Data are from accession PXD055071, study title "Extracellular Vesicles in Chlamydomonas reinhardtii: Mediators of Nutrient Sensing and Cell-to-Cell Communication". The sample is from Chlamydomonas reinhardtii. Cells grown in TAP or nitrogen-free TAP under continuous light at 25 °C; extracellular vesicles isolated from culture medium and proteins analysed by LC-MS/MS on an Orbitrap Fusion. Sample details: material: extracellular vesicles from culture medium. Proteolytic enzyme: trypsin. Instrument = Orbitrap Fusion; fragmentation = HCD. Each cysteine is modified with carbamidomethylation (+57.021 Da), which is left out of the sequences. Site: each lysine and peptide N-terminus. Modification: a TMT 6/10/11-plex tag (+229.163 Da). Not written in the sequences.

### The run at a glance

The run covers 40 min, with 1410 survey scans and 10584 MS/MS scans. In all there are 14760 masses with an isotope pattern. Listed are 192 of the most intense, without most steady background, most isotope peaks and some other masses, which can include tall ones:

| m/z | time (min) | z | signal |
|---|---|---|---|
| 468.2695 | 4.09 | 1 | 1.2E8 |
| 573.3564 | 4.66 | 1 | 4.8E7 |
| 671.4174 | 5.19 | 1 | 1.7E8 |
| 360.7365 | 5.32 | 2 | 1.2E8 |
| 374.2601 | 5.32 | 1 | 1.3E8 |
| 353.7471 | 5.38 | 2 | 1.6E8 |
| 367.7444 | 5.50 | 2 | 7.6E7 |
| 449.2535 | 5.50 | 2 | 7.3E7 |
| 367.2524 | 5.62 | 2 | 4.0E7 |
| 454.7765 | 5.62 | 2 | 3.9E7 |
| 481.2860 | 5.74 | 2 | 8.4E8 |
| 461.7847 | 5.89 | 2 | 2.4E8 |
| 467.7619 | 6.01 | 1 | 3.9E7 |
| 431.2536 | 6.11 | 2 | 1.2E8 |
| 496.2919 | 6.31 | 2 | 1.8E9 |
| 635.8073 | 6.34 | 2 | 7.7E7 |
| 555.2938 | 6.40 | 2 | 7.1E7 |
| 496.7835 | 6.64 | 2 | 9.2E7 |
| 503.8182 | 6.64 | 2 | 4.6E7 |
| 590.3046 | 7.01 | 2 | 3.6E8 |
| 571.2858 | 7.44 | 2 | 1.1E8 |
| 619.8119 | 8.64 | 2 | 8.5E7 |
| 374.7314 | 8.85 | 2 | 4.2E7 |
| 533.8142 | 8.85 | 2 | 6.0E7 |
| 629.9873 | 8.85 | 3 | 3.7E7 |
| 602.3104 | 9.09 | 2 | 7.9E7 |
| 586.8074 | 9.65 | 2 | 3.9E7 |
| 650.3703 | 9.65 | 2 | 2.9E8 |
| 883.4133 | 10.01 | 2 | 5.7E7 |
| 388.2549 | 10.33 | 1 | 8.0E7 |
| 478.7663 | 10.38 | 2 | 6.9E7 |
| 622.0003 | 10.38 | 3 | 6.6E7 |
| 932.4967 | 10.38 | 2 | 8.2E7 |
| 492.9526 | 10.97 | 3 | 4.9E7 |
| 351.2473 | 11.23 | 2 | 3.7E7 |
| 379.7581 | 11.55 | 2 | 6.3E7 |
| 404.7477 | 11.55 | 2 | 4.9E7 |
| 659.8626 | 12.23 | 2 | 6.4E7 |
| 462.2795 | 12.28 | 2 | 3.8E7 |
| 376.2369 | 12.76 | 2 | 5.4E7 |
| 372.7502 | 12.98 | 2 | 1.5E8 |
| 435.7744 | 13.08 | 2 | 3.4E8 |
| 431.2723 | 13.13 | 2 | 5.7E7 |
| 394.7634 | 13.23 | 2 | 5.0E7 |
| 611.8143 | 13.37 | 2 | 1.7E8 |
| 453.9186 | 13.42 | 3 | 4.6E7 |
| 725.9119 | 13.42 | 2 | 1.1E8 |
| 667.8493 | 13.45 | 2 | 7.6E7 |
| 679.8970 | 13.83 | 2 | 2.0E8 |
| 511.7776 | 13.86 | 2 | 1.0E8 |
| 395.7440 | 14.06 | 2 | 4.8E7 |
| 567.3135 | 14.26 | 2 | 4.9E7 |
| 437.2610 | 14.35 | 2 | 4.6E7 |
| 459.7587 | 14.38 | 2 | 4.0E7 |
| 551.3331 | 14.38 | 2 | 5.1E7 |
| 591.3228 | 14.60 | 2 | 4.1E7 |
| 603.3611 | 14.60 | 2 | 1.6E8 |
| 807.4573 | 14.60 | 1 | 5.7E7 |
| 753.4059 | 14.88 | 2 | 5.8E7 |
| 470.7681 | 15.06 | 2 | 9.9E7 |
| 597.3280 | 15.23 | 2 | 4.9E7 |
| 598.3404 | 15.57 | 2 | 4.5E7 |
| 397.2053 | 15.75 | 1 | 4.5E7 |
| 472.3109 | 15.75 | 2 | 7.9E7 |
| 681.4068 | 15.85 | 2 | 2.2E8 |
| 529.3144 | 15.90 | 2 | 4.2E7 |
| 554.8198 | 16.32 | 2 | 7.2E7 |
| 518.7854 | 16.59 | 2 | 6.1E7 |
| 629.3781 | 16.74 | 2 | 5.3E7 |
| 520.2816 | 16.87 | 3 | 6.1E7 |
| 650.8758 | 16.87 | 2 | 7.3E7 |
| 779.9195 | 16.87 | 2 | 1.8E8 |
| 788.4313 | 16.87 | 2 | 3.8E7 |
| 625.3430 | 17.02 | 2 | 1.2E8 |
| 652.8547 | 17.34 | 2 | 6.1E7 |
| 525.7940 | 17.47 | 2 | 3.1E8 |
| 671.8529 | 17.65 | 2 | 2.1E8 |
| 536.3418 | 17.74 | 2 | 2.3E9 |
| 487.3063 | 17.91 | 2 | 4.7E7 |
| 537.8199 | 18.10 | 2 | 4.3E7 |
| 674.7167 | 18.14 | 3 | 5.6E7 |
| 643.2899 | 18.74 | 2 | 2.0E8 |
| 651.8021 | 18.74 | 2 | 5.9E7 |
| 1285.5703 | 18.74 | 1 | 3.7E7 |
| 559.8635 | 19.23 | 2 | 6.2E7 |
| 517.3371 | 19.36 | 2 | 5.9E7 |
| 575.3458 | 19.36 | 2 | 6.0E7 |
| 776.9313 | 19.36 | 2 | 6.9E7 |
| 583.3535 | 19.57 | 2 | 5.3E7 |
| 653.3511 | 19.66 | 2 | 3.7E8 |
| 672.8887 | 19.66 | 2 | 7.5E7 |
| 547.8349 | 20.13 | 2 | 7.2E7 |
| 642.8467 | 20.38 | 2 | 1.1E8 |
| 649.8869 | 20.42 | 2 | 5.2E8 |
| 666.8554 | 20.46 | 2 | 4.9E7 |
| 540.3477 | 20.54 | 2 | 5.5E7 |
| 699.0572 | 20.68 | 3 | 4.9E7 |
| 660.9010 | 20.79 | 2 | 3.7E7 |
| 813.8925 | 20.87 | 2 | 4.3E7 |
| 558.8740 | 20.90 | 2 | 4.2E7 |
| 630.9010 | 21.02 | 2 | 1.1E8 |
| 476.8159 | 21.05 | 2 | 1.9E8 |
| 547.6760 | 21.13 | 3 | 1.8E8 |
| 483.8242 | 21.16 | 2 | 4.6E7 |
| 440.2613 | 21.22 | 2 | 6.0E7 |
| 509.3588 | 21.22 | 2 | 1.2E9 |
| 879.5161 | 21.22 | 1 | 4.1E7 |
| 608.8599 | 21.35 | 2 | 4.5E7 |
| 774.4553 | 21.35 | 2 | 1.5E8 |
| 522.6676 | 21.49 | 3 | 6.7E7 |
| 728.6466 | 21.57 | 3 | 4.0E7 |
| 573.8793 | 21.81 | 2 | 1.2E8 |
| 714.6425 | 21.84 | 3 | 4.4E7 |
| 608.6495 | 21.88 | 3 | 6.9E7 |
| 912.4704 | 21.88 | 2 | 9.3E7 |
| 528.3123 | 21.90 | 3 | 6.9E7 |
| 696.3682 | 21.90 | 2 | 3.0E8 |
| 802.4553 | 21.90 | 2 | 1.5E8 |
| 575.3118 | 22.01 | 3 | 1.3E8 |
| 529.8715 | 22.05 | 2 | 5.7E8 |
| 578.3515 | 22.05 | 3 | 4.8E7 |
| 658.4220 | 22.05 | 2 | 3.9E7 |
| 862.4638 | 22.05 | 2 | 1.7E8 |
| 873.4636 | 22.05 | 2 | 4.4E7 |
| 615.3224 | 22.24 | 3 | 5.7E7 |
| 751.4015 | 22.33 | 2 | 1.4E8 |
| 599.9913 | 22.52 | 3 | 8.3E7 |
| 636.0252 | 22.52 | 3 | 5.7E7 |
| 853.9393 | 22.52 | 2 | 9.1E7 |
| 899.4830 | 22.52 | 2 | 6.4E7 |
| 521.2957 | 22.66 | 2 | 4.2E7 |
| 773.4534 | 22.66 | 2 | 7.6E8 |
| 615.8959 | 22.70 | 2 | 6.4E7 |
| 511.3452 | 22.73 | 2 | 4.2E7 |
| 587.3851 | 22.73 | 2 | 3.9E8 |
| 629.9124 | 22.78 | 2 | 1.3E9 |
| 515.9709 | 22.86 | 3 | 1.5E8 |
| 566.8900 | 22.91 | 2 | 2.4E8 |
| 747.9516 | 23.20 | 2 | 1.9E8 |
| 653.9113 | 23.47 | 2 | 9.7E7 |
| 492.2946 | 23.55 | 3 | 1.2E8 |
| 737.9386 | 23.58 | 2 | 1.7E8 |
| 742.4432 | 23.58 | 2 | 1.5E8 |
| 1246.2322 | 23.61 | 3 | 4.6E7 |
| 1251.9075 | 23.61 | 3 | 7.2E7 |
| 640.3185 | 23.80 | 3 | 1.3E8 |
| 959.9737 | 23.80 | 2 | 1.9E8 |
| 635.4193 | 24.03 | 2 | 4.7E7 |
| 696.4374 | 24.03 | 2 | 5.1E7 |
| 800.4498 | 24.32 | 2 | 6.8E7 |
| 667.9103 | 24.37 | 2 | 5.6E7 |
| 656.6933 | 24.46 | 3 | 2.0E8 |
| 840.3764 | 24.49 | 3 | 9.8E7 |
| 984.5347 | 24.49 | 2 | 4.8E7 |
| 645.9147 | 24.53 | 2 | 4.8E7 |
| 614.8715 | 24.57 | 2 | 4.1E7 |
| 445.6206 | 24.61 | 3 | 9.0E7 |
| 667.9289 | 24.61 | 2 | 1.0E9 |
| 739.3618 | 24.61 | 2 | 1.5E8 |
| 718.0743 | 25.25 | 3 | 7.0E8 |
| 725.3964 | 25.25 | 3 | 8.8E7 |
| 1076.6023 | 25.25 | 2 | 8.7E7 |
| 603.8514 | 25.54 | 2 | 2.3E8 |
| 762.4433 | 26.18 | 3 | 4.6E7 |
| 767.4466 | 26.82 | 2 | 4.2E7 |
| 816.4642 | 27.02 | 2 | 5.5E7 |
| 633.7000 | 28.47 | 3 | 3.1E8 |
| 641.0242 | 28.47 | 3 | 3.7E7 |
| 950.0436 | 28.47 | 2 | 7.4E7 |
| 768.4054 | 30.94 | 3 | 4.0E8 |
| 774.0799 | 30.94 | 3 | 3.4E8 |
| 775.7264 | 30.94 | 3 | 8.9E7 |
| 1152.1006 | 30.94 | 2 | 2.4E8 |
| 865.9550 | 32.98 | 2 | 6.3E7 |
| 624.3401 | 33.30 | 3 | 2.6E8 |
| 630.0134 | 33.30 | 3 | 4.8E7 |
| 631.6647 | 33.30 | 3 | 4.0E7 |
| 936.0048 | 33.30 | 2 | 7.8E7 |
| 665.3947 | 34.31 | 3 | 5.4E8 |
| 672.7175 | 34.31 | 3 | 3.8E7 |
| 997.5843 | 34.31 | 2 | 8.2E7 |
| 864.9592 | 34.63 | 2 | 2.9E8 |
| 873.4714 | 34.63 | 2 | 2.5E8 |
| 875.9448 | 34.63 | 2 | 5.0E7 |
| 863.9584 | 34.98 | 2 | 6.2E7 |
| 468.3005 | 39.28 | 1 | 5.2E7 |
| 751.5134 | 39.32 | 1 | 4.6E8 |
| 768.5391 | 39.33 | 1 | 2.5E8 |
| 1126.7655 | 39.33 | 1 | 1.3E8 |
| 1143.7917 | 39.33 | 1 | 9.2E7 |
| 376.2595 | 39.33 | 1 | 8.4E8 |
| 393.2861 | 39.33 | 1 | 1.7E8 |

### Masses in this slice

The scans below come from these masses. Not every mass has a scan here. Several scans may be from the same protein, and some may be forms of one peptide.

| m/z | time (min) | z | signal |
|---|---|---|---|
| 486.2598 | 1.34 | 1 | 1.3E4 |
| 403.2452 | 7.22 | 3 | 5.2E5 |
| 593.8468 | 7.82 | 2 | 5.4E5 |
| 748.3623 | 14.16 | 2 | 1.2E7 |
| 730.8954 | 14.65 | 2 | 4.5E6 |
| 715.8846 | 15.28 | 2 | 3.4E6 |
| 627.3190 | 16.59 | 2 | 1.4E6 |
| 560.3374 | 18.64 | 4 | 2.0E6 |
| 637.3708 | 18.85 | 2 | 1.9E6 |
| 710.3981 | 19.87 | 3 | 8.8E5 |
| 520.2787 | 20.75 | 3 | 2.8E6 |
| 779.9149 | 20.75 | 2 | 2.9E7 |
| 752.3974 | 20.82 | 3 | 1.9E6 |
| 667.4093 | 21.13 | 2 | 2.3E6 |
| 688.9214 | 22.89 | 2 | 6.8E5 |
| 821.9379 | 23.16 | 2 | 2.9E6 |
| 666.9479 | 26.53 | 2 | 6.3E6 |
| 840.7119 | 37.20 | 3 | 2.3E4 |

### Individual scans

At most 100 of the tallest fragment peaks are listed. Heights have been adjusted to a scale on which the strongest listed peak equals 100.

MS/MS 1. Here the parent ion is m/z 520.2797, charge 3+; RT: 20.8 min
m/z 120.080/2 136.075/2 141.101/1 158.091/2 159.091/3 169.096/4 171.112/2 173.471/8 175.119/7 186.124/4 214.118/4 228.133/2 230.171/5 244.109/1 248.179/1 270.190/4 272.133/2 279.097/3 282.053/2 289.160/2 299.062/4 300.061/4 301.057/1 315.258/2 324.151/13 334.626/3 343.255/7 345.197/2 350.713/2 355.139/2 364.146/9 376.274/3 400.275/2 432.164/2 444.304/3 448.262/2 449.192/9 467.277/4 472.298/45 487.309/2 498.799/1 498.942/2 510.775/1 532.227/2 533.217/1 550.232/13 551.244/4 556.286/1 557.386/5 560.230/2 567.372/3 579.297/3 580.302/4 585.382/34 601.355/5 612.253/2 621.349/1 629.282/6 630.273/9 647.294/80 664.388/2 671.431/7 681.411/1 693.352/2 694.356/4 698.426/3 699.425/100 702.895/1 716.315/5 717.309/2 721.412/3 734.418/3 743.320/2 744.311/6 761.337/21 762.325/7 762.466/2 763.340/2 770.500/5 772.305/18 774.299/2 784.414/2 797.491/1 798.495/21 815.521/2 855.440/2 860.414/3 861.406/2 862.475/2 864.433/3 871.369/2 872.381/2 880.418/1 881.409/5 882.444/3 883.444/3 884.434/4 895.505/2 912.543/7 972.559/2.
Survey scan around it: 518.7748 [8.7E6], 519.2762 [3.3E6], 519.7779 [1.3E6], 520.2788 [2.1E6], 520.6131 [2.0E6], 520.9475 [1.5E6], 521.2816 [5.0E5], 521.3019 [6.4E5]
Peak labels:
- y1 +R, 175.119
- y2 +N, 289.160
- y3 +C, 449.192
- y5 +PT, 647.294
- y5 2+, 324.151
- y6 +N, 761.337
- y7 +V, 860.414
- b1 +L, 343.255
- b2 +E, 472.298
- b3 +I, 585.382
- b4 +N, 699.425
- b5 +V, 798.495
- b6 +N, 912.543
- y1-NH3, 158.091
- y2-NH3, 272.133
- y3-NH3, 432.164
- y4-H2O, 532.227
- y4-NH3, 533.217
- y5-H2O, 629.282
- y5-NH3, 630.273
- y6-H2O, 743.320
- y6-NH3, 744.311
- b3-H2O, 567.372
- b4-H2O, 681.411
- b6-NH3, 895.505
- a1, 315.258
- a2, 444.304
- a3, 557.386
- a4, 671.431
- a5, 770.500
- internal NV-CO, 186.124
- internal NV, 214.118
- internal IN, 228.133
- tag ion, 230.171
Assignment: LEINVNPTCNR
Posterior probability: 0.99
Protein: Pherophorin domain-containing protein (CHLRE_17g696700v5, A0A2K3CNM5)

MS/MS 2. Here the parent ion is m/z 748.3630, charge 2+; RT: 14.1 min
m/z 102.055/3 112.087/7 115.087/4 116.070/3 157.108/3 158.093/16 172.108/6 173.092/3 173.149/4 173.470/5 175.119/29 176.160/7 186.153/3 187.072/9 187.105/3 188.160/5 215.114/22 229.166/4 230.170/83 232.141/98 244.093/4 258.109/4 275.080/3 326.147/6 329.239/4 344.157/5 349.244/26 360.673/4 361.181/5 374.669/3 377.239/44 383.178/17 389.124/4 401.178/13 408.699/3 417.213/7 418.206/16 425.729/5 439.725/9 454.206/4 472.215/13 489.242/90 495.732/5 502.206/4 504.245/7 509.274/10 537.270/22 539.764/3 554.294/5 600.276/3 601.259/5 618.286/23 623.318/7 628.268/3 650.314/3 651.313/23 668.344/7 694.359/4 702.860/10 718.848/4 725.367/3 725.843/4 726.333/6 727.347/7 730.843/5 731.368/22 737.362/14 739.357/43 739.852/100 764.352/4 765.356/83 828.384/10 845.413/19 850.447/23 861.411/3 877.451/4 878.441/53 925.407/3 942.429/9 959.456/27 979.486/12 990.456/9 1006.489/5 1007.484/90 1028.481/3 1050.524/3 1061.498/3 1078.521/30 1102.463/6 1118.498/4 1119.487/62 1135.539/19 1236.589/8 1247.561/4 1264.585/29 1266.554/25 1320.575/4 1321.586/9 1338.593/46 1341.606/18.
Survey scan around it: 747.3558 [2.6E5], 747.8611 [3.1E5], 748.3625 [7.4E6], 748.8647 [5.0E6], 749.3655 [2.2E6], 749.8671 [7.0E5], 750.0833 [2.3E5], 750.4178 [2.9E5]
Peak labels:
- y1 +R, 175.119
- y2 +G, 232.141
- y3 +E, 361.181
- y4 +G, 418.206
- y5 +A, 489.242
- y6 +E, 618.286
- y7 +I, 731.368
- y8 +N, 845.413
- y9 +N, 959.456
- y10 +C, 1119.487
- b1 +F, 377.239
- b2 +C, 537.270
- b3 +N, 651.313
- b4 +N, 765.356
- b5 +I, 878.441
- b6 +E, 1007.484
- b7 +A, 1078.521
- b8 +G, 1135.539
- b9 +E, 1264.585
- y1-H2O, 157.108
- y1-NH3, 158.093
- y2-NH3, 215.114
- y3-NH3, 344.157
- y4-NH3, 401.178
- y5-NH3, 472.215
- y6-H2O, 600.276
- y6-NH3, 601.259
- y8-NH3, 828.384
- y9-NH3, 942.429
- y10-NH3, 1102.463
- b5-NH3, 861.411
- b6-NH3, 990.456
- b7-NH3, 1061.498
- b9-NH3, 1247.561
- a1, 349.244
- a2, 509.274
- a3, 623.318
- a4, 737.362
- a5, 850.447
- a6, 979.486
- a7, 1050.524
- a9, 1236.589
- precursor-H2O 2+, 739.357
- precursor-NH3 2+, 739.852
- internal GE, 187.072
- internal GEG, 244.093
- internal EAG, 258.109
- internal CN, 275.080
- internal CNN, 389.124
- internal CNNI, 502.206
- imm E, 102.055
- imm R-NH3, 112.087
- tag ion, 230.170
Assignment: FCNNIEAGEGR
Posterior probability: 0.99
Protein: Golgi apparatus protein 1 (CHLRE_12g512000v5, A0A2K3D2H8)

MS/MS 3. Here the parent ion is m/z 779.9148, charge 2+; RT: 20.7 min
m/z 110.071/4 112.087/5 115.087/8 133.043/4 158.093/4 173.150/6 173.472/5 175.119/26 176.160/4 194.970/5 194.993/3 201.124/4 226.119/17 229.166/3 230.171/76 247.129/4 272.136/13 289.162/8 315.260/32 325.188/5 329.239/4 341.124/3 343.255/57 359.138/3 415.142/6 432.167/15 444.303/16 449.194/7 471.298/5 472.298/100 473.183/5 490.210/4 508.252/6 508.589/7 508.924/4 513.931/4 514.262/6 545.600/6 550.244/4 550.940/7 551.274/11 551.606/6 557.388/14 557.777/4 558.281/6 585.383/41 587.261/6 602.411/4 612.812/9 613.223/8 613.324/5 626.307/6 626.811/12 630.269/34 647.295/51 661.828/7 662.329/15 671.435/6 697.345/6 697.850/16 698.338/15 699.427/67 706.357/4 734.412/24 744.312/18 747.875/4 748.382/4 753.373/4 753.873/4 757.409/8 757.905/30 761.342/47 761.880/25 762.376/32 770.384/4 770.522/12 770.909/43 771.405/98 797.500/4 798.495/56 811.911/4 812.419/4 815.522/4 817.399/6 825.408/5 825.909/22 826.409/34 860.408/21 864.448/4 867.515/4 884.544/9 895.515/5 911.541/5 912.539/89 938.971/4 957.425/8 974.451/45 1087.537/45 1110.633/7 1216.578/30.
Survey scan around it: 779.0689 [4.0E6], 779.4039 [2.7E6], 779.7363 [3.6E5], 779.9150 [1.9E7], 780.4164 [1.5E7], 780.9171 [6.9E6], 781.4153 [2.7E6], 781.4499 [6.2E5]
Same neutral mass as scan 1, in a different charge state and at about the same time. Recurring here: that scan's b5, b6, y1, y2, y3, y5, y6 and y7.
Peak labels:
- y1 +R, 175.119
- y2 +N, 289.162
- y3 +C, 449.194
- y4 +T, 550.244
- y5 +P, 647.295
- y6 +N, 761.342
- y7 +V, 860.408
- y8 +N, 974.451
- y9 +I, 1087.537
- y10 +E, 1216.578
- b1 +L, 343.255
- b2 +E, 472.298
- b3 +I, 585.383
- b4 +N, 699.427
- b5 +V, 798.495
- b6 +N, 912.539
- b8 +PT, 1110.633
- y1-NH3, 158.093
- y2-NH3, 272.136
- y3-NH3, 432.167
- y5-NH3, 630.269
- y6-NH3, 744.312
- y8-NH3, 957.425
- b6-NH3, 895.515
- a1, 315.260
- a2, 444.303
- a3, 557.388
- a4, 671.435
- a6, 884.544
- precursor-H2O 2+, 770.909
- precursor-NH3 2+, 771.405
- internal PTC, 359.138
- internal NPTC, 473.183
- imm R-NH3, 112.087
- imm C(cam), 133.043
- tag ion, 230.171
Assignment: LEINVNPTCNR
Posterior probability: 0.99
Protein: Pherophorin domain-containing protein (CHLRE_17g696700v5, A0A2K3CNM5)

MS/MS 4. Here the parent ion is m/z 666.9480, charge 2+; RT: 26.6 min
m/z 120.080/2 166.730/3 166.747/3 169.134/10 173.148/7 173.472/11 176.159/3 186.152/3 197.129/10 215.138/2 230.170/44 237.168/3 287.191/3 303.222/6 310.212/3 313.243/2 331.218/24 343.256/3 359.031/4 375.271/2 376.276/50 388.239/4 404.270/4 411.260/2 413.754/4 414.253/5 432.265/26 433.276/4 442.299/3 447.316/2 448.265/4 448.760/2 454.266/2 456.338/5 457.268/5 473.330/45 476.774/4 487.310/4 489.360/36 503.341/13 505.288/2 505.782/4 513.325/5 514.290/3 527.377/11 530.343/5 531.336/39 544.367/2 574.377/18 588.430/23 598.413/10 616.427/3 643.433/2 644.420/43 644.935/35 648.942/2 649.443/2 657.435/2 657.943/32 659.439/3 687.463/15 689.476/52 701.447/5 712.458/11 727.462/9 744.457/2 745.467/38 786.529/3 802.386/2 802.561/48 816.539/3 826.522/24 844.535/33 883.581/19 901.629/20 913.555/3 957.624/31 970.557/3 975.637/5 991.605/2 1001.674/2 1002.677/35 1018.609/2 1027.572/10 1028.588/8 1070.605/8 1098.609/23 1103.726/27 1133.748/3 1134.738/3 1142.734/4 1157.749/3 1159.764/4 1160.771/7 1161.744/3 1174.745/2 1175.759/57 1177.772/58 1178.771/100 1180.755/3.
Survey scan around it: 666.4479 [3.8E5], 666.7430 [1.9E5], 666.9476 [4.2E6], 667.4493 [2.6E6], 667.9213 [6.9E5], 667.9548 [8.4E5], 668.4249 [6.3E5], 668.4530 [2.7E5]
Peak labels:
- y1 +K, 376.276
- y2 +I, 489.360
- y3 +V, 588.430
- y4 +T, 689.476
- y5 +L, 802.561
- y6 +V, 901.629
- y7 +T, 1002.677
- b1 +T, 331.218
- b2 +T, 432.265
- b3 +V, 531.336
- b4 +L, 644.420
- b5 +T, 745.467
- b6 +V, 844.535
- b7 +I, 957.624
- b2-H2O, 414.253
- b3-H2O, 513.325
- b5-H2O, 727.462
- b6-H2O, 826.522
- a1, 303.222
- a2, 404.270
- a3, 503.341
- a4, 616.427
- a6, 816.539
- precursor-H2O 2+, 657.943
- internal LT-H2O, 197.129
- internal LT, 215.138
- tag ion, 230.170
Assignment: TTVLTVIK
Posterior probability: 0.99
Protein: CBS domain-containing protein (CHLRE_12g528000v5, A8J5B8)

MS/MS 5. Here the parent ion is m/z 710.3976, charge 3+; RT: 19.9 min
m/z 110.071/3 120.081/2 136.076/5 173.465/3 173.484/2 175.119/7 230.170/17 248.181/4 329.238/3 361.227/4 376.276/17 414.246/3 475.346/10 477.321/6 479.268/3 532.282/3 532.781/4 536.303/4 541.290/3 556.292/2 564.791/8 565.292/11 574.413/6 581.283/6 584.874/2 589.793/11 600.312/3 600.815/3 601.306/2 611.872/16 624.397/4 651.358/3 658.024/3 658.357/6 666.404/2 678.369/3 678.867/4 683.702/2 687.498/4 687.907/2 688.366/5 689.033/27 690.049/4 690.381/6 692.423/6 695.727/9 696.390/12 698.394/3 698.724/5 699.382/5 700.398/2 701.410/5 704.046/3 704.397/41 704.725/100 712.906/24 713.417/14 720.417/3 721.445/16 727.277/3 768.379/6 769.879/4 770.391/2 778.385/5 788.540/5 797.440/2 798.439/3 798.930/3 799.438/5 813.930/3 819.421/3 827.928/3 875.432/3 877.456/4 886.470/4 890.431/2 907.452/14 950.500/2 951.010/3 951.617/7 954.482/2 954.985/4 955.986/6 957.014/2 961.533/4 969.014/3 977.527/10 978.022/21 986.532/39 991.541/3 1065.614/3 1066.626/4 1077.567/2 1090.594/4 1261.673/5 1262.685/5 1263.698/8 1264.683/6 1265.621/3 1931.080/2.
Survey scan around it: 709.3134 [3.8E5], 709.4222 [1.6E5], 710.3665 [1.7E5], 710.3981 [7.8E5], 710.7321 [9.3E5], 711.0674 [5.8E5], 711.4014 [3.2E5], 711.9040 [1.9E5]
Peak labels:
- y1 +K, 376.276
- y2 +V, 475.346
- y3 +V, 574.413
- y4 +L, 687.498
- y5 +T, 788.540
- y6 +Y, 951.617
- y7 +D, 1066.626
- y8 2+ +R, 611.872
- y10 2+ +SD, 712.906
- y12 2+ +GD, 798.930
- b6, 907.452
- b7 2+ +R, 532.282
- b8 2+ +D, 589.793
- b11 2+ +YTL, 778.385
- b12 2+ +V, 827.928
- b13 2+ +V, 877.456
- b4-NH3, 688.366
- b6-NH3, 890.431
- b8-NH3 2+, 581.283
- b11-NH3 2+, 769.879
- b12-NH3 2+, 819.421
- precursor-H2O 3+, 704.397
- precursor-NH3 3+, 704.725
- imm F, 120.081
- imm Y, 136.076
- tag ion, 230.170
- b7 2+ isotope, 532.781
Assignment: FRGDSDRDYTLVVK
Posterior probability: 0.99
Protein: Golgi apparatus protein 1 (CHLRE_12g512000v5, A0A2K3D2H8)

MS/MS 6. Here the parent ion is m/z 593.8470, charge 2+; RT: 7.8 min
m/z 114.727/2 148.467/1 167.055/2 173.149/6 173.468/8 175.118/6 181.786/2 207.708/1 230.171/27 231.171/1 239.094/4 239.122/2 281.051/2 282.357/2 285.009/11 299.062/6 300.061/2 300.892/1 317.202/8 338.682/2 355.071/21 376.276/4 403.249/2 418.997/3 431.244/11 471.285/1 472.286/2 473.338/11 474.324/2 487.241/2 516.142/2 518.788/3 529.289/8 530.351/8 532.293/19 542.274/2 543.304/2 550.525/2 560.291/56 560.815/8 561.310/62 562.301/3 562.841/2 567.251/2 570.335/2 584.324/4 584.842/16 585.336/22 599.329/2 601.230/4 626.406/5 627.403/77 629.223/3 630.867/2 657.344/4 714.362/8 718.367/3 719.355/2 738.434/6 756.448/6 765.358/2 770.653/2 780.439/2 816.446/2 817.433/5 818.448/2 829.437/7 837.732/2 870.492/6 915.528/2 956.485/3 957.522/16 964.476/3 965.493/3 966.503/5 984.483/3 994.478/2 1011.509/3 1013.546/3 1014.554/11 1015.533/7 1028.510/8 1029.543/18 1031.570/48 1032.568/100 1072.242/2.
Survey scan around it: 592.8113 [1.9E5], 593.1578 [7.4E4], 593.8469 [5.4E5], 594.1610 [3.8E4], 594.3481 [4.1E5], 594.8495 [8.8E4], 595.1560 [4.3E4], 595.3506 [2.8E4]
Peak labels:
- y1 +K, 376.276
- y3 +GP, 530.351
- y4 +P, 627.403
- y5 +E, 756.448
- y6 +N, 870.492
- b1 +S, 317.202
- b2 +N, 431.244
- b3 +E, 560.291
- b4 +P, 657.344
- b5 +G, 714.362
- y5-H2O, 738.434
- b3-H2O, 542.274
- a2, 403.249
- a3, 532.293
- precursor-H2O 2+, 584.842
- precursor-NH3 2+, 585.336
- tag ion, 230.171
- tag ion isotope, 231.171
Assignment: SNEPGPK
Posterior probability: 0.99
Protein: Fe2OG dioxygenase domain-containing protein (CHLRE_02g084400v5, A0A2K3E0V9)

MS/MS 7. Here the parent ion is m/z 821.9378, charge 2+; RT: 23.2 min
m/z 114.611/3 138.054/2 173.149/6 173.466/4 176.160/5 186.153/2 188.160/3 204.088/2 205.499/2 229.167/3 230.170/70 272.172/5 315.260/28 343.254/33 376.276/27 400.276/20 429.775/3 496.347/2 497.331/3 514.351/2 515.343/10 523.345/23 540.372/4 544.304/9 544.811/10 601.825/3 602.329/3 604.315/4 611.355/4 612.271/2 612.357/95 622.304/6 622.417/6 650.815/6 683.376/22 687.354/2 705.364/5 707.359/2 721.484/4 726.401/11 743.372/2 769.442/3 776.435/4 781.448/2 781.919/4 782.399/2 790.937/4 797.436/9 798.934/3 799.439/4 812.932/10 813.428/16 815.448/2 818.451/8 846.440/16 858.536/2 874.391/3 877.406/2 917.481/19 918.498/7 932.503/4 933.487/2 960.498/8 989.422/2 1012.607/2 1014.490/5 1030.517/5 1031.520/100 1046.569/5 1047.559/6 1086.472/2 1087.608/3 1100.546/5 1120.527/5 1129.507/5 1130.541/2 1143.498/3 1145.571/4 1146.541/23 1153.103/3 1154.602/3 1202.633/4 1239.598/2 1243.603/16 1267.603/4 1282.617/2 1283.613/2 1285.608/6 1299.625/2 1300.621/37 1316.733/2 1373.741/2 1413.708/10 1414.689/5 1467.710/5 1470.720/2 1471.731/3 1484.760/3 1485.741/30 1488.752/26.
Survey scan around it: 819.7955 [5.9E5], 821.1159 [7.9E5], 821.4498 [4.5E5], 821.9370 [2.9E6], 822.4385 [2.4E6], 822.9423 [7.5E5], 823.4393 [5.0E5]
Peak labels:
- y1 +K, 376.276
- y2 +F, 523.345
- y3 +C, 683.376
- y4 +Y, 846.440
- y5 +A, 917.481
- y6 +N, 1031.520
- y7 +N(deam), 1146.541
- y8 +P, 1243.603
- y8 2+, 622.304
- y9 +G, 1300.621
- y9 2+, 650.815
- b1 +I, 343.254
- b2 +G, 400.276
- b3 +P, 497.331
- b4 +N(deam), 612.357
- b5 +N, 726.401
- b6 +A, 797.436
- b7 +Y, 960.498
- b8 +C, 1120.527
- b9 +F, 1267.603
- y6-NH3, 1014.490
- a1, 315.260
- a6, 769.442
- a7, 932.503
- a9, 1239.598
- precursor-H2O 2+, 812.932
- precursor-NH3 2+, 813.428
- tag ion, 230.170
Assignment: IGPN(deam)NAYCFK
Posterior probability: 0.99
Protein: Pherophorin domain-containing protein (CHLRE_17g696700v5, A0A2K3CNM5)

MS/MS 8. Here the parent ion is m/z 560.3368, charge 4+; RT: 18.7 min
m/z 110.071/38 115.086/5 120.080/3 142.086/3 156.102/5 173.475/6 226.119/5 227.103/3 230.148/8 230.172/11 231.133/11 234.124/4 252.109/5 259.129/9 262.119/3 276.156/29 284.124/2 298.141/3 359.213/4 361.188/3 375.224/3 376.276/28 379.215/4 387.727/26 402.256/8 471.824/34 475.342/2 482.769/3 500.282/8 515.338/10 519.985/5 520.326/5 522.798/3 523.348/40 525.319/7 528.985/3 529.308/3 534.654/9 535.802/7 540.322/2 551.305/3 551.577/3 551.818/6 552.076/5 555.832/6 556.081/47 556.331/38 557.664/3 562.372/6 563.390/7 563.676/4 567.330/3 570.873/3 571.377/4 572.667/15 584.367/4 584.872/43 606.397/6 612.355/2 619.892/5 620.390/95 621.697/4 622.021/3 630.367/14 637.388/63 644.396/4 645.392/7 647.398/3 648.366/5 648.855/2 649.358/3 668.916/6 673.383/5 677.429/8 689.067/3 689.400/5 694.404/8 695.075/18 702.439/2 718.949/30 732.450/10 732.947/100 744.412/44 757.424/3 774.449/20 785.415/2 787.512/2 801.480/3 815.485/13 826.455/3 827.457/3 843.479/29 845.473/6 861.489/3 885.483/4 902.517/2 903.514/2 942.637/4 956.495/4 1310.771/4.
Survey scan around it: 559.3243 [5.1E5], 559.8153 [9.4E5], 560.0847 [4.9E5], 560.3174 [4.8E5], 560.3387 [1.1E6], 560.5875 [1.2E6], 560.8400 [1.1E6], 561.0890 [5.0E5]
Peak labels:
- y1 +K, 376.276
- y2 +F, 523.348
- y3 +N, 637.388
- y4 +H, 774.449
- y4 2+, 387.727
- y5 +Q, 902.517
- y6 2+ +P, 500.282
- y7 2+ +A, 535.802
- y9 2+ +PE, 648.855
- b1 +E, 359.213
- b4 +IIK, 942.637
- b4 2+, 471.824
- b6 2+ +PE, 584.872
- b7 2+ +A, 620.390
- b8 2+ +P, 668.916
- b9 2+ +Q, 732.947
- b10 2+ +H, 801.480
- b10 3+, 534.654
- b11 3+ +N, 572.667
- b12 3+ +F, 621.697
- y4-NH3, 757.424
- y4-NH3 2+, 379.215
- y5-NH3, 885.483
- precursor-H2O 4+, 555.832
- precursor-NH3 4+, 556.081
- internal PQ, 226.119
- internal PE, 227.103
- internal NF-CO, 234.124
- internal HN, 252.109
- internal NF, 262.119
- internal PEA, 298.141
- imm H, 110.071
- imm F, 120.080
- tag ion, 230.172
- precursor-NH3 4+ isotope, 556.331
- y9 2+ isotope, 649.358
- y5 isotope, 903.514
Assignment: EIIKPEAPQHNFK
Posterior probability: 0.99
Protein: CBS domain-containing protein (CHLRE_12g528000v5, A8J5B8)

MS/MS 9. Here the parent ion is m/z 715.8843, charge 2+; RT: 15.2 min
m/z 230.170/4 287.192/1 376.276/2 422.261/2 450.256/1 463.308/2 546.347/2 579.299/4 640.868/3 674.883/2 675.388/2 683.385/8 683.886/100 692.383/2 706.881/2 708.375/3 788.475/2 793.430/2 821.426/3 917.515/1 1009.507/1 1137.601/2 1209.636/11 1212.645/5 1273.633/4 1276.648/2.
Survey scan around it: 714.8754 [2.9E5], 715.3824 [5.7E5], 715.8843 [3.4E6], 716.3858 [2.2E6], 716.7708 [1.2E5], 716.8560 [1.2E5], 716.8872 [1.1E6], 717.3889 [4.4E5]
Peak labels:
- y1 +K, 376.276
- y2 +S, 463.308
- b1 +G, 287.192
- b2 +Y, 450.256
- b3 +E, 579.299
- b4 +L, 692.383
- b5 +E, 821.426
- y3-CH4SO, 546.347
- y4-CH4SO, 675.388
- y5-CH4SO, 788.475
- y6-CH4SO, 917.515
- a2, 422.261
- a5, 793.430
- precursor-CH4SO 2+, 683.886
- precursor-H2O 2+, 706.881
- tag ion, 230.170
Assignment: GYELEM(ox)SK
Posterior probability: 0.90
Protein: Golgi apparatus protein 1 (CHLRE_12g512000v5, A0A2K3D2H8)

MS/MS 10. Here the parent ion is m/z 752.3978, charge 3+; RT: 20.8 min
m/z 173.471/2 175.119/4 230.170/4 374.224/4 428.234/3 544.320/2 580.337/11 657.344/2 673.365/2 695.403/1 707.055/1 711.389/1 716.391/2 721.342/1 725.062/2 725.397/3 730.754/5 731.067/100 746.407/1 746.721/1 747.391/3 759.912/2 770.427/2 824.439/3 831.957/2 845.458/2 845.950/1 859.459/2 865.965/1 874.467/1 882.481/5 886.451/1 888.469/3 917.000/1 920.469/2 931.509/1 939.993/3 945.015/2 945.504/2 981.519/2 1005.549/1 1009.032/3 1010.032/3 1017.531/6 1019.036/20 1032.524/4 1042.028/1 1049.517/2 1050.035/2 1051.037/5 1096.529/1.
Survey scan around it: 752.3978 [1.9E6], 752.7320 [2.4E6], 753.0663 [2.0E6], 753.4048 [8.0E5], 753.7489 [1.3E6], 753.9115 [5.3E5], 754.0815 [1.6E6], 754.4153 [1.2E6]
Peak labels:
- y1 +R, 175.119
- y4 +QLQ, 544.320
- y5 +E, 673.365
- y7 2+ +KE, 580.337
- y9 2+ +FD, 711.389
- y11 2+ +QL, 831.957
- y12 2+ +T, 882.481
- y13 2+ +D, 939.993
- b4, 721.342
- b7 +LFD, 1096.529
- b11 2+, 920.469
- b2-CH4SO, 428.234
- b4-CH4SO, 657.344
- b5-CH4SO, 770.427
- b13-NH3 2+, 1032.524
- precursor-CH4SO 3+, 731.067
- precursor-NH3 3+, 746.721
- tag ion, 230.170
Assignment: M(ox)DTQLFDKEEQLQR
Posterior probability: 0.99
Protein: Sigma 54 modulation/S30EA ribosomal protein C-terminal domain-containing protein (CHLRE_05g237450v5, A0A2K3DSW0)

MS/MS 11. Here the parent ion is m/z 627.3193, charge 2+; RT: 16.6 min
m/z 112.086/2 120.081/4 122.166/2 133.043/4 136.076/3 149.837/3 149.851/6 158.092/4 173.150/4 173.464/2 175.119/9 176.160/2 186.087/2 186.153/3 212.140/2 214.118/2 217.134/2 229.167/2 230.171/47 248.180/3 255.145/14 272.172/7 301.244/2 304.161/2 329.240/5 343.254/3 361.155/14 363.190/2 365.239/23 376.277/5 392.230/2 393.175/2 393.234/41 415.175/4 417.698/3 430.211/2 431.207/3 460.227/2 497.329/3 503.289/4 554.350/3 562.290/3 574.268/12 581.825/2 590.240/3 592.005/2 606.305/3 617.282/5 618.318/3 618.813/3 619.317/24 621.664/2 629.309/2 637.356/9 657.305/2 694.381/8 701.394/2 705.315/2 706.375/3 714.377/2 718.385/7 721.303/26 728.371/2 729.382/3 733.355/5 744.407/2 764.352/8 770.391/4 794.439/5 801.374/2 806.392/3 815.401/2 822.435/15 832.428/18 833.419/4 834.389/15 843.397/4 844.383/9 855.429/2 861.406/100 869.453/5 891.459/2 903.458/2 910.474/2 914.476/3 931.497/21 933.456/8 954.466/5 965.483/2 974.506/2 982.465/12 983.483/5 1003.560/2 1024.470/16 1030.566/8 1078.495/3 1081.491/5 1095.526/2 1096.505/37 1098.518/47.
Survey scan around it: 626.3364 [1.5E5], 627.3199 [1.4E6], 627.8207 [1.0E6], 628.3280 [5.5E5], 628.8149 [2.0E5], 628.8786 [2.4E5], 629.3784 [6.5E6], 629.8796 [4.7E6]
Peak labels:
- y1 +R, 175.119
- y2 +P, 272.172
- y5 +GQC, 617.282
- y6 +F, 764.352
- y7 +P, 861.406
- y7 2+, 431.207
- b1 +Y, 393.234
- b3 +PF, 637.356
- b4 +G, 694.381
- b5 +Q, 822.435
- b6 +C, 982.465
- y1-NH3, 158.092
- y2-NH3, 255.145
- y3-NH3, 415.175
- y7-NH3, 844.383
- a1, 365.239
- a5, 794.439
- a6, 954.466
- precursor-H2O 2+, 618.318
- internal PFGQ, 430.211
- internal PFGQC, 590.240
- imm R-NH3, 112.086
- imm F, 120.081
- imm C(cam), 133.043
- imm Y, 136.076
- tag ion, 230.171
Assignment: YPFGQCPR
Posterior probability: 0.99
Protein: glutathione transferase (CHLRE_17g742300v5, A0A2K3CRU8)

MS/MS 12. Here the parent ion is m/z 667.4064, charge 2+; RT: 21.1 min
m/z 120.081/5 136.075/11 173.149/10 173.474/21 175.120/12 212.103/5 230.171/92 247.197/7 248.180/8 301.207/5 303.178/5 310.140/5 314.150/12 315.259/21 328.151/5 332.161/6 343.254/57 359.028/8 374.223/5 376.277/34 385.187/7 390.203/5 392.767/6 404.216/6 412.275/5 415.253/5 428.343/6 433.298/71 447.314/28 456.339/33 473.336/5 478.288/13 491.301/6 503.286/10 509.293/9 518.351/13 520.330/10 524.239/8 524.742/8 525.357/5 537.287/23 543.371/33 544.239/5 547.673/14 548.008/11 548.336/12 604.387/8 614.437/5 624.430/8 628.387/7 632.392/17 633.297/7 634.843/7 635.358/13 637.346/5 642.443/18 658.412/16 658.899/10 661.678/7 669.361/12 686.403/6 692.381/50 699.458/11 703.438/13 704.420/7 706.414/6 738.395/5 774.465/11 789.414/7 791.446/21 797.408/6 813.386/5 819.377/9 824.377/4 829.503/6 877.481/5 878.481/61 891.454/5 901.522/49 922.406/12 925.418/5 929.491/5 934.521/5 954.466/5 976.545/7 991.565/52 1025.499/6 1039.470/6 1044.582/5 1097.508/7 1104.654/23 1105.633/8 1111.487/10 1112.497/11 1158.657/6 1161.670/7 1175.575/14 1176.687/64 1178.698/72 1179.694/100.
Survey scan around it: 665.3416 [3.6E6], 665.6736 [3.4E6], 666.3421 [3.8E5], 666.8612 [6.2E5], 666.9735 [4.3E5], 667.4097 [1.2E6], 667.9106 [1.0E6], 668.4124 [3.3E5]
Peak labels:
- y1 +K, 376.277
- y2 +G, 433.298
- y4 +SD, 635.358
- y5 +G, 692.381
- y6 +V, 791.446
- y7 +S, 878.481
- y8 +L, 991.565
- b1 +L, 343.254
- b2 +L, 456.339
- b3 +S, 543.371
- b4 +V, 642.443
- b5 +G, 699.458
- b7 +SD, 901.522
- b3-H2O, 525.357
- b4-H2O, 624.430
- a1, 315.259
- a2, 428.343
- precursor-H2O 2+, 658.412
- precursor-NH3 2+, 658.899
- tag ion, 230.171
Assignment: LLSVGSDGK
Posterior probability: 0.99
Protein: Ion transport domain-containing protein (CHLRE_02g112200v5, A0A2K3E314)

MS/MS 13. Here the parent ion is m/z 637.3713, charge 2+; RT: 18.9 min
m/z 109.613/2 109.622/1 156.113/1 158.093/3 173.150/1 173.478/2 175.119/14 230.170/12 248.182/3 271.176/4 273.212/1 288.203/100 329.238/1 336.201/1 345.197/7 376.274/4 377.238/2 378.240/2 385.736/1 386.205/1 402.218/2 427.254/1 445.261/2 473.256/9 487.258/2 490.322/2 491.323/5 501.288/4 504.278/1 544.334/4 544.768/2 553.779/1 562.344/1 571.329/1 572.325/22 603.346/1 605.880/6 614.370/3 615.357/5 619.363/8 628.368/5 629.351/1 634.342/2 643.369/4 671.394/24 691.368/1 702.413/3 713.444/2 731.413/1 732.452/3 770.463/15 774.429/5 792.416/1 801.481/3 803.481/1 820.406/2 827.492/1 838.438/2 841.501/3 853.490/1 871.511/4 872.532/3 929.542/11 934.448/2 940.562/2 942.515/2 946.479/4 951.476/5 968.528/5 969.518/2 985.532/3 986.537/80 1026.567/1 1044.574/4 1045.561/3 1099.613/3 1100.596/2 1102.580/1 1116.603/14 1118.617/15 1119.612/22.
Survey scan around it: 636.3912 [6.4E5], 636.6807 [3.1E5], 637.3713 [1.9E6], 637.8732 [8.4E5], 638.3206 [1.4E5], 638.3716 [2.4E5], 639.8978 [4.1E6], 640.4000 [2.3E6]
Peak labels:
- y1 +R, 175.119
- y2 +L, 288.203
- y4 +TD, 504.278
- y5 +V, 603.346
- y6 +V, 702.413
- y7 +V, 801.481
- y9 +GA, 929.542
- b1 +D, 345.197
- b2 +G, 402.218
- b3 +A, 473.256
- b4 +V, 572.325
- b5 +V, 671.394
- b6 +V, 770.463
- b7 +T, 871.511
- b8 +D, 986.537
- b9 +L, 1099.613
- y1-NH3, 158.093
- y2-NH3, 271.176
- y3-NH3, 386.205
- b8-H2O, 968.528
- a3, 445.261
- a4, 544.334
- precursor-H2O 2+, 628.368
- tag ion, 230.170
Assignment: DGAVVVTDLR
Posterior probability: 0.99
Protein: Ion transport domain-containing protein (CHLRE_02g112200v5, A0A2K3E314)

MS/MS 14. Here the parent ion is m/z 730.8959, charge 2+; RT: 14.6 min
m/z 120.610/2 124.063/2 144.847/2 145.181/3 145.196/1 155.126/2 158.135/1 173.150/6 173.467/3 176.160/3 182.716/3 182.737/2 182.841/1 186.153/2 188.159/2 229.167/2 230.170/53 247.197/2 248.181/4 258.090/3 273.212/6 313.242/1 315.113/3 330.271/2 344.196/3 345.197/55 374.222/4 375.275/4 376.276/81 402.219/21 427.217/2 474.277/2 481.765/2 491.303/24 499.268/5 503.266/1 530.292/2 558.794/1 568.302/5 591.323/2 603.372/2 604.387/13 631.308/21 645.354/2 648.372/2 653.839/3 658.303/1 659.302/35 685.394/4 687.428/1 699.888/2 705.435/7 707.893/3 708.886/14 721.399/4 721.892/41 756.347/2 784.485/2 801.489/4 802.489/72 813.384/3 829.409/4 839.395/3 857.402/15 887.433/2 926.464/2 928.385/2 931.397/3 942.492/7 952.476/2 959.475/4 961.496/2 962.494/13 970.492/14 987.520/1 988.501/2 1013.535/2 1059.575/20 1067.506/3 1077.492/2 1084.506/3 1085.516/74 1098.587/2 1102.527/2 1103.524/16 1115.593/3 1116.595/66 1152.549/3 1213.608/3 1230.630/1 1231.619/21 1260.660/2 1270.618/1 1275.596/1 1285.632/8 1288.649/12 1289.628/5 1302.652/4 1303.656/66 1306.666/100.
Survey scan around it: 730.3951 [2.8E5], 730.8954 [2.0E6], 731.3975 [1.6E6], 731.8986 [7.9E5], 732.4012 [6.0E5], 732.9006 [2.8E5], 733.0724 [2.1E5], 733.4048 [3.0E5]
Peak labels:
- y1 +K, 376.276
- y2 +D, 491.303
- y3 +I, 604.387
- y4 +T, 705.435
- y5 +P, 802.489
- y6 2+ +C, 481.765
- y7 +P, 1059.575
- y7 2+, 530.292
- y8 +G, 1116.595
- b1 +D, 345.197
- b2 +G, 402.219
- b3 +P, 499.268
- b4 +C, 659.302
- b6 +PT, 857.402
- b7 +I, 970.492
- b8 +D, 1085.516
- y2-NH3, 474.277
- y4-H2O, 687.428
- y5-H2O, 784.485
- y8-H2O, 1098.587
- b6-H2O, 839.395
- b7-H2O, 952.476
- b8-H2O, 1067.506
- a2, 374.222
- a4, 631.308
- a6, 829.409
- a7, 942.492
- precursor-H2O 2+, 721.892
- internal PC, 258.090
- internal GPC, 315.113
- internal PTID, 427.217
- tag ion, 230.170
Assignment: DGPCPTIDK
Posterior probability: 0.99
Protein: Pherophorin domain-containing protein (CHLRE_17g696500v5, A8IQY5)

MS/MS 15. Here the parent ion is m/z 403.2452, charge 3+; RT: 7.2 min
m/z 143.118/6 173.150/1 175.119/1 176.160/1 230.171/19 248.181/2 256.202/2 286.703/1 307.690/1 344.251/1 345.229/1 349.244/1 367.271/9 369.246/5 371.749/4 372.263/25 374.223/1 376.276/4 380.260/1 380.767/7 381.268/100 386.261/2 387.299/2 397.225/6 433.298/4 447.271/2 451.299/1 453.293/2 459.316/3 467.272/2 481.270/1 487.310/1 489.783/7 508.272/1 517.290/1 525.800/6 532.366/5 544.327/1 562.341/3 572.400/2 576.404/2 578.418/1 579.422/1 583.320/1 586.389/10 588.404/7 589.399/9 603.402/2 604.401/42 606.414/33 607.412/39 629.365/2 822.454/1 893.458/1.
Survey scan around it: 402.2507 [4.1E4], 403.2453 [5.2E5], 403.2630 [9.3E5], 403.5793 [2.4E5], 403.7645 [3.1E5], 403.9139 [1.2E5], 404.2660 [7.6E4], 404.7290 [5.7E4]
Peak labels:
- y1 +K, 376.276
- y2 +G, 433.298
- y7, 822.454
- tag ion, 230.171
Assignment: RGTGSSGK
Posterior probability: 0.45
Protein: Uncharacterized protein (CHLRE_06g257351v5, A0A2K3DMF0), if the peptide is right

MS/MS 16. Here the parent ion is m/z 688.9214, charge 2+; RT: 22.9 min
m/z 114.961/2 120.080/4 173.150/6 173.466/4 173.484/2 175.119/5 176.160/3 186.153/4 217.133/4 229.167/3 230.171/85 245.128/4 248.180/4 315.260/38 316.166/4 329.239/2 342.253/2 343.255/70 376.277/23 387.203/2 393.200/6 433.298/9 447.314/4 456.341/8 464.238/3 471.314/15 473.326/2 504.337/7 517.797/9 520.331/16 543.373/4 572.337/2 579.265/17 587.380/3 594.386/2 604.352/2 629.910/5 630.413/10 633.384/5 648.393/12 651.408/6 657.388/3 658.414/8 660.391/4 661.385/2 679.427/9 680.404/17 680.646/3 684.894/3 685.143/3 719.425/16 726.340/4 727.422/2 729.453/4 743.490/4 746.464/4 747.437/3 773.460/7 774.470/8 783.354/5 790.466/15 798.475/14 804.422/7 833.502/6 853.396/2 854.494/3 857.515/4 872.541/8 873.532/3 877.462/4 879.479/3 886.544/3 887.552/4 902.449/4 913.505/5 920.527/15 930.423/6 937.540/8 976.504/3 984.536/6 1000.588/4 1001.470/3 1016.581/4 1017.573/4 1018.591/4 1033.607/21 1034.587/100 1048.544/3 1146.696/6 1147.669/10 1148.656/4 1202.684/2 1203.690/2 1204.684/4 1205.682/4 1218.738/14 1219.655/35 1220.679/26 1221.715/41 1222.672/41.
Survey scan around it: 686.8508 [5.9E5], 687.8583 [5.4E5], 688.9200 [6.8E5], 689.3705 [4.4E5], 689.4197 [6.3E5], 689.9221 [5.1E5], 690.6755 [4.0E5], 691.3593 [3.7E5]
Peak labels:
- y1 +K, 376.277
- y2 +G, 433.298
- y3 +S, 520.331
- y4 +Q, 648.393
- y5 +A, 719.425
- y6 +A, 790.466
- y7 +F, 937.540
- y8 +P, 1034.587
- y8 2+, 517.797
- b1 +L, 343.255
- b3 +PF, 587.380
- b4 +A, 658.414
- b5 +A, 729.453
- b6 +Q, 857.515
- y8-H2O, 1016.581
- y8-NH3, 1017.573
- b8-NH3, 984.536
- a1, 315.260
- precursor-NH3 2+, 680.404
- internal PFA, 316.166
- internal PFAA, 387.203
- imm F, 120.080
- tag ion, 230.171
Assignment: LPFAAQSGK
Posterior probability: 0.99
Protein: Ion transport domain-containing protein (CHLRE_02g112200v5, A0A2K3E314)
Likely interfering peptide: IISSIEQK, 2+, precursor 688.43. Ions: b2 456.341, y2 504.337, b3 543.373, y3 633.384, b5 743.490, y4 746.464, y5 833.502, y6 920.527, b7 1000.588, y7 1033.607

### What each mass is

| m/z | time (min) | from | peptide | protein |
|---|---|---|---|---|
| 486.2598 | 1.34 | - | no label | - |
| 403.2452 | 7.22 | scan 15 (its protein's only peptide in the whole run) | RGTGSSGK (only a guess) | Uncharacterized protein (A0A2K3DMF0), if the peptide is right (rests on one peptide) |
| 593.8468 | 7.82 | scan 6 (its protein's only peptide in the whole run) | SNEPGPK | Fe2OG dioxygenase domain-containing protein (A0A2K3E0V9) (rests on one peptide) |
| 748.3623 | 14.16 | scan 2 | FCNNIEAGEGR | Golgi apparatus protein 1 (A0A2K3D2H8) |
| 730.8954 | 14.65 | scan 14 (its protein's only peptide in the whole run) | DGPCPTIDK | Pherophorin domain-containing protein (A8IQY5) (rests on one peptide) |
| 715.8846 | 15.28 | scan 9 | GYELEM(ox)SK | Golgi apparatus protein 1 (A0A2K3D2H8) |
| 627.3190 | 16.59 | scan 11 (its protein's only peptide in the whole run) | YPFGQCPR | glutathione transferase (A0A2K3CRU8) (rests on one peptide) |
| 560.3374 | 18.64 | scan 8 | EIIKPEAPQHNFK | CBS domain-containing protein (A8J5B8) |
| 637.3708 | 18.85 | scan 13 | DGAVVVTDLR | Ion transport domain-containing protein (A0A2K3E314) |
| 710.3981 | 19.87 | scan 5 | FRGDSDRDYTLVVK | Golgi apparatus protein 1 (A0A2K3D2H8) |
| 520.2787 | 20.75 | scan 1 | LEINVNPTCNR | Pherophorin domain-containing protein (A0A2K3CNM5) |
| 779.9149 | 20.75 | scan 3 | LEINVNPTCNR | Pherophorin domain-containing protein (A0A2K3CNM5) |
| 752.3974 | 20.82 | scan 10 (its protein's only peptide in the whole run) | M(ox)DTQLFDKEEQLQR | Sigma 54 modulation/S30EA ribosomal protein C-terminal domain-containing protein (A0A2K3DSW0) (rests on one peptide) |
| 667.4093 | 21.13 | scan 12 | LLSVGSDGK | Ion transport domain-containing protein (A0A2K3E314) |
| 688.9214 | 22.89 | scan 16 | LPFAAQSGK | Ion transport domain-containing protein (A0A2K3E314) |
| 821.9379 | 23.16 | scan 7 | IGPN(deam)NAYCFK | Pherophorin domain-containing protein (A0A2K3CNM5) |
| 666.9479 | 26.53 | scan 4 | TTVLTVIK | CBS domain-containing protein (A8J5B8) |
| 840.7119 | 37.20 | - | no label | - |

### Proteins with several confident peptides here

- Scans 1, 3 and 7: 2 peptides of Pherophorin domain-containing protein (CHLRE_17g696700v5, A0A2K3CNM5). These scans cover residues 90-100 and 259-268 of its 391 residues.
- Scans 2, 5 and 9: 3 peptides of Golgi apparatus protein 1 (CHLRE_12g512000v5, A0A2K3D2H8). These scans cover residues 669-676, 760-770 and 1076-1089 of its 1094 residues.
- Scans 4 and 8: 2 peptides of CBS domain-containing protein (CHLRE_12g528000v5, A8J5B8). These scans cover residues 130-137 and 367-379 of its 409 residues.
- Scans 12, 13 and 16: 3 peptides of Ion transport domain-containing protein (CHLRE_02g112200v5, A0A2K3E314). These scans cover residues 596-605, 1113-1121 and 1947-1955 of its 2986 residues.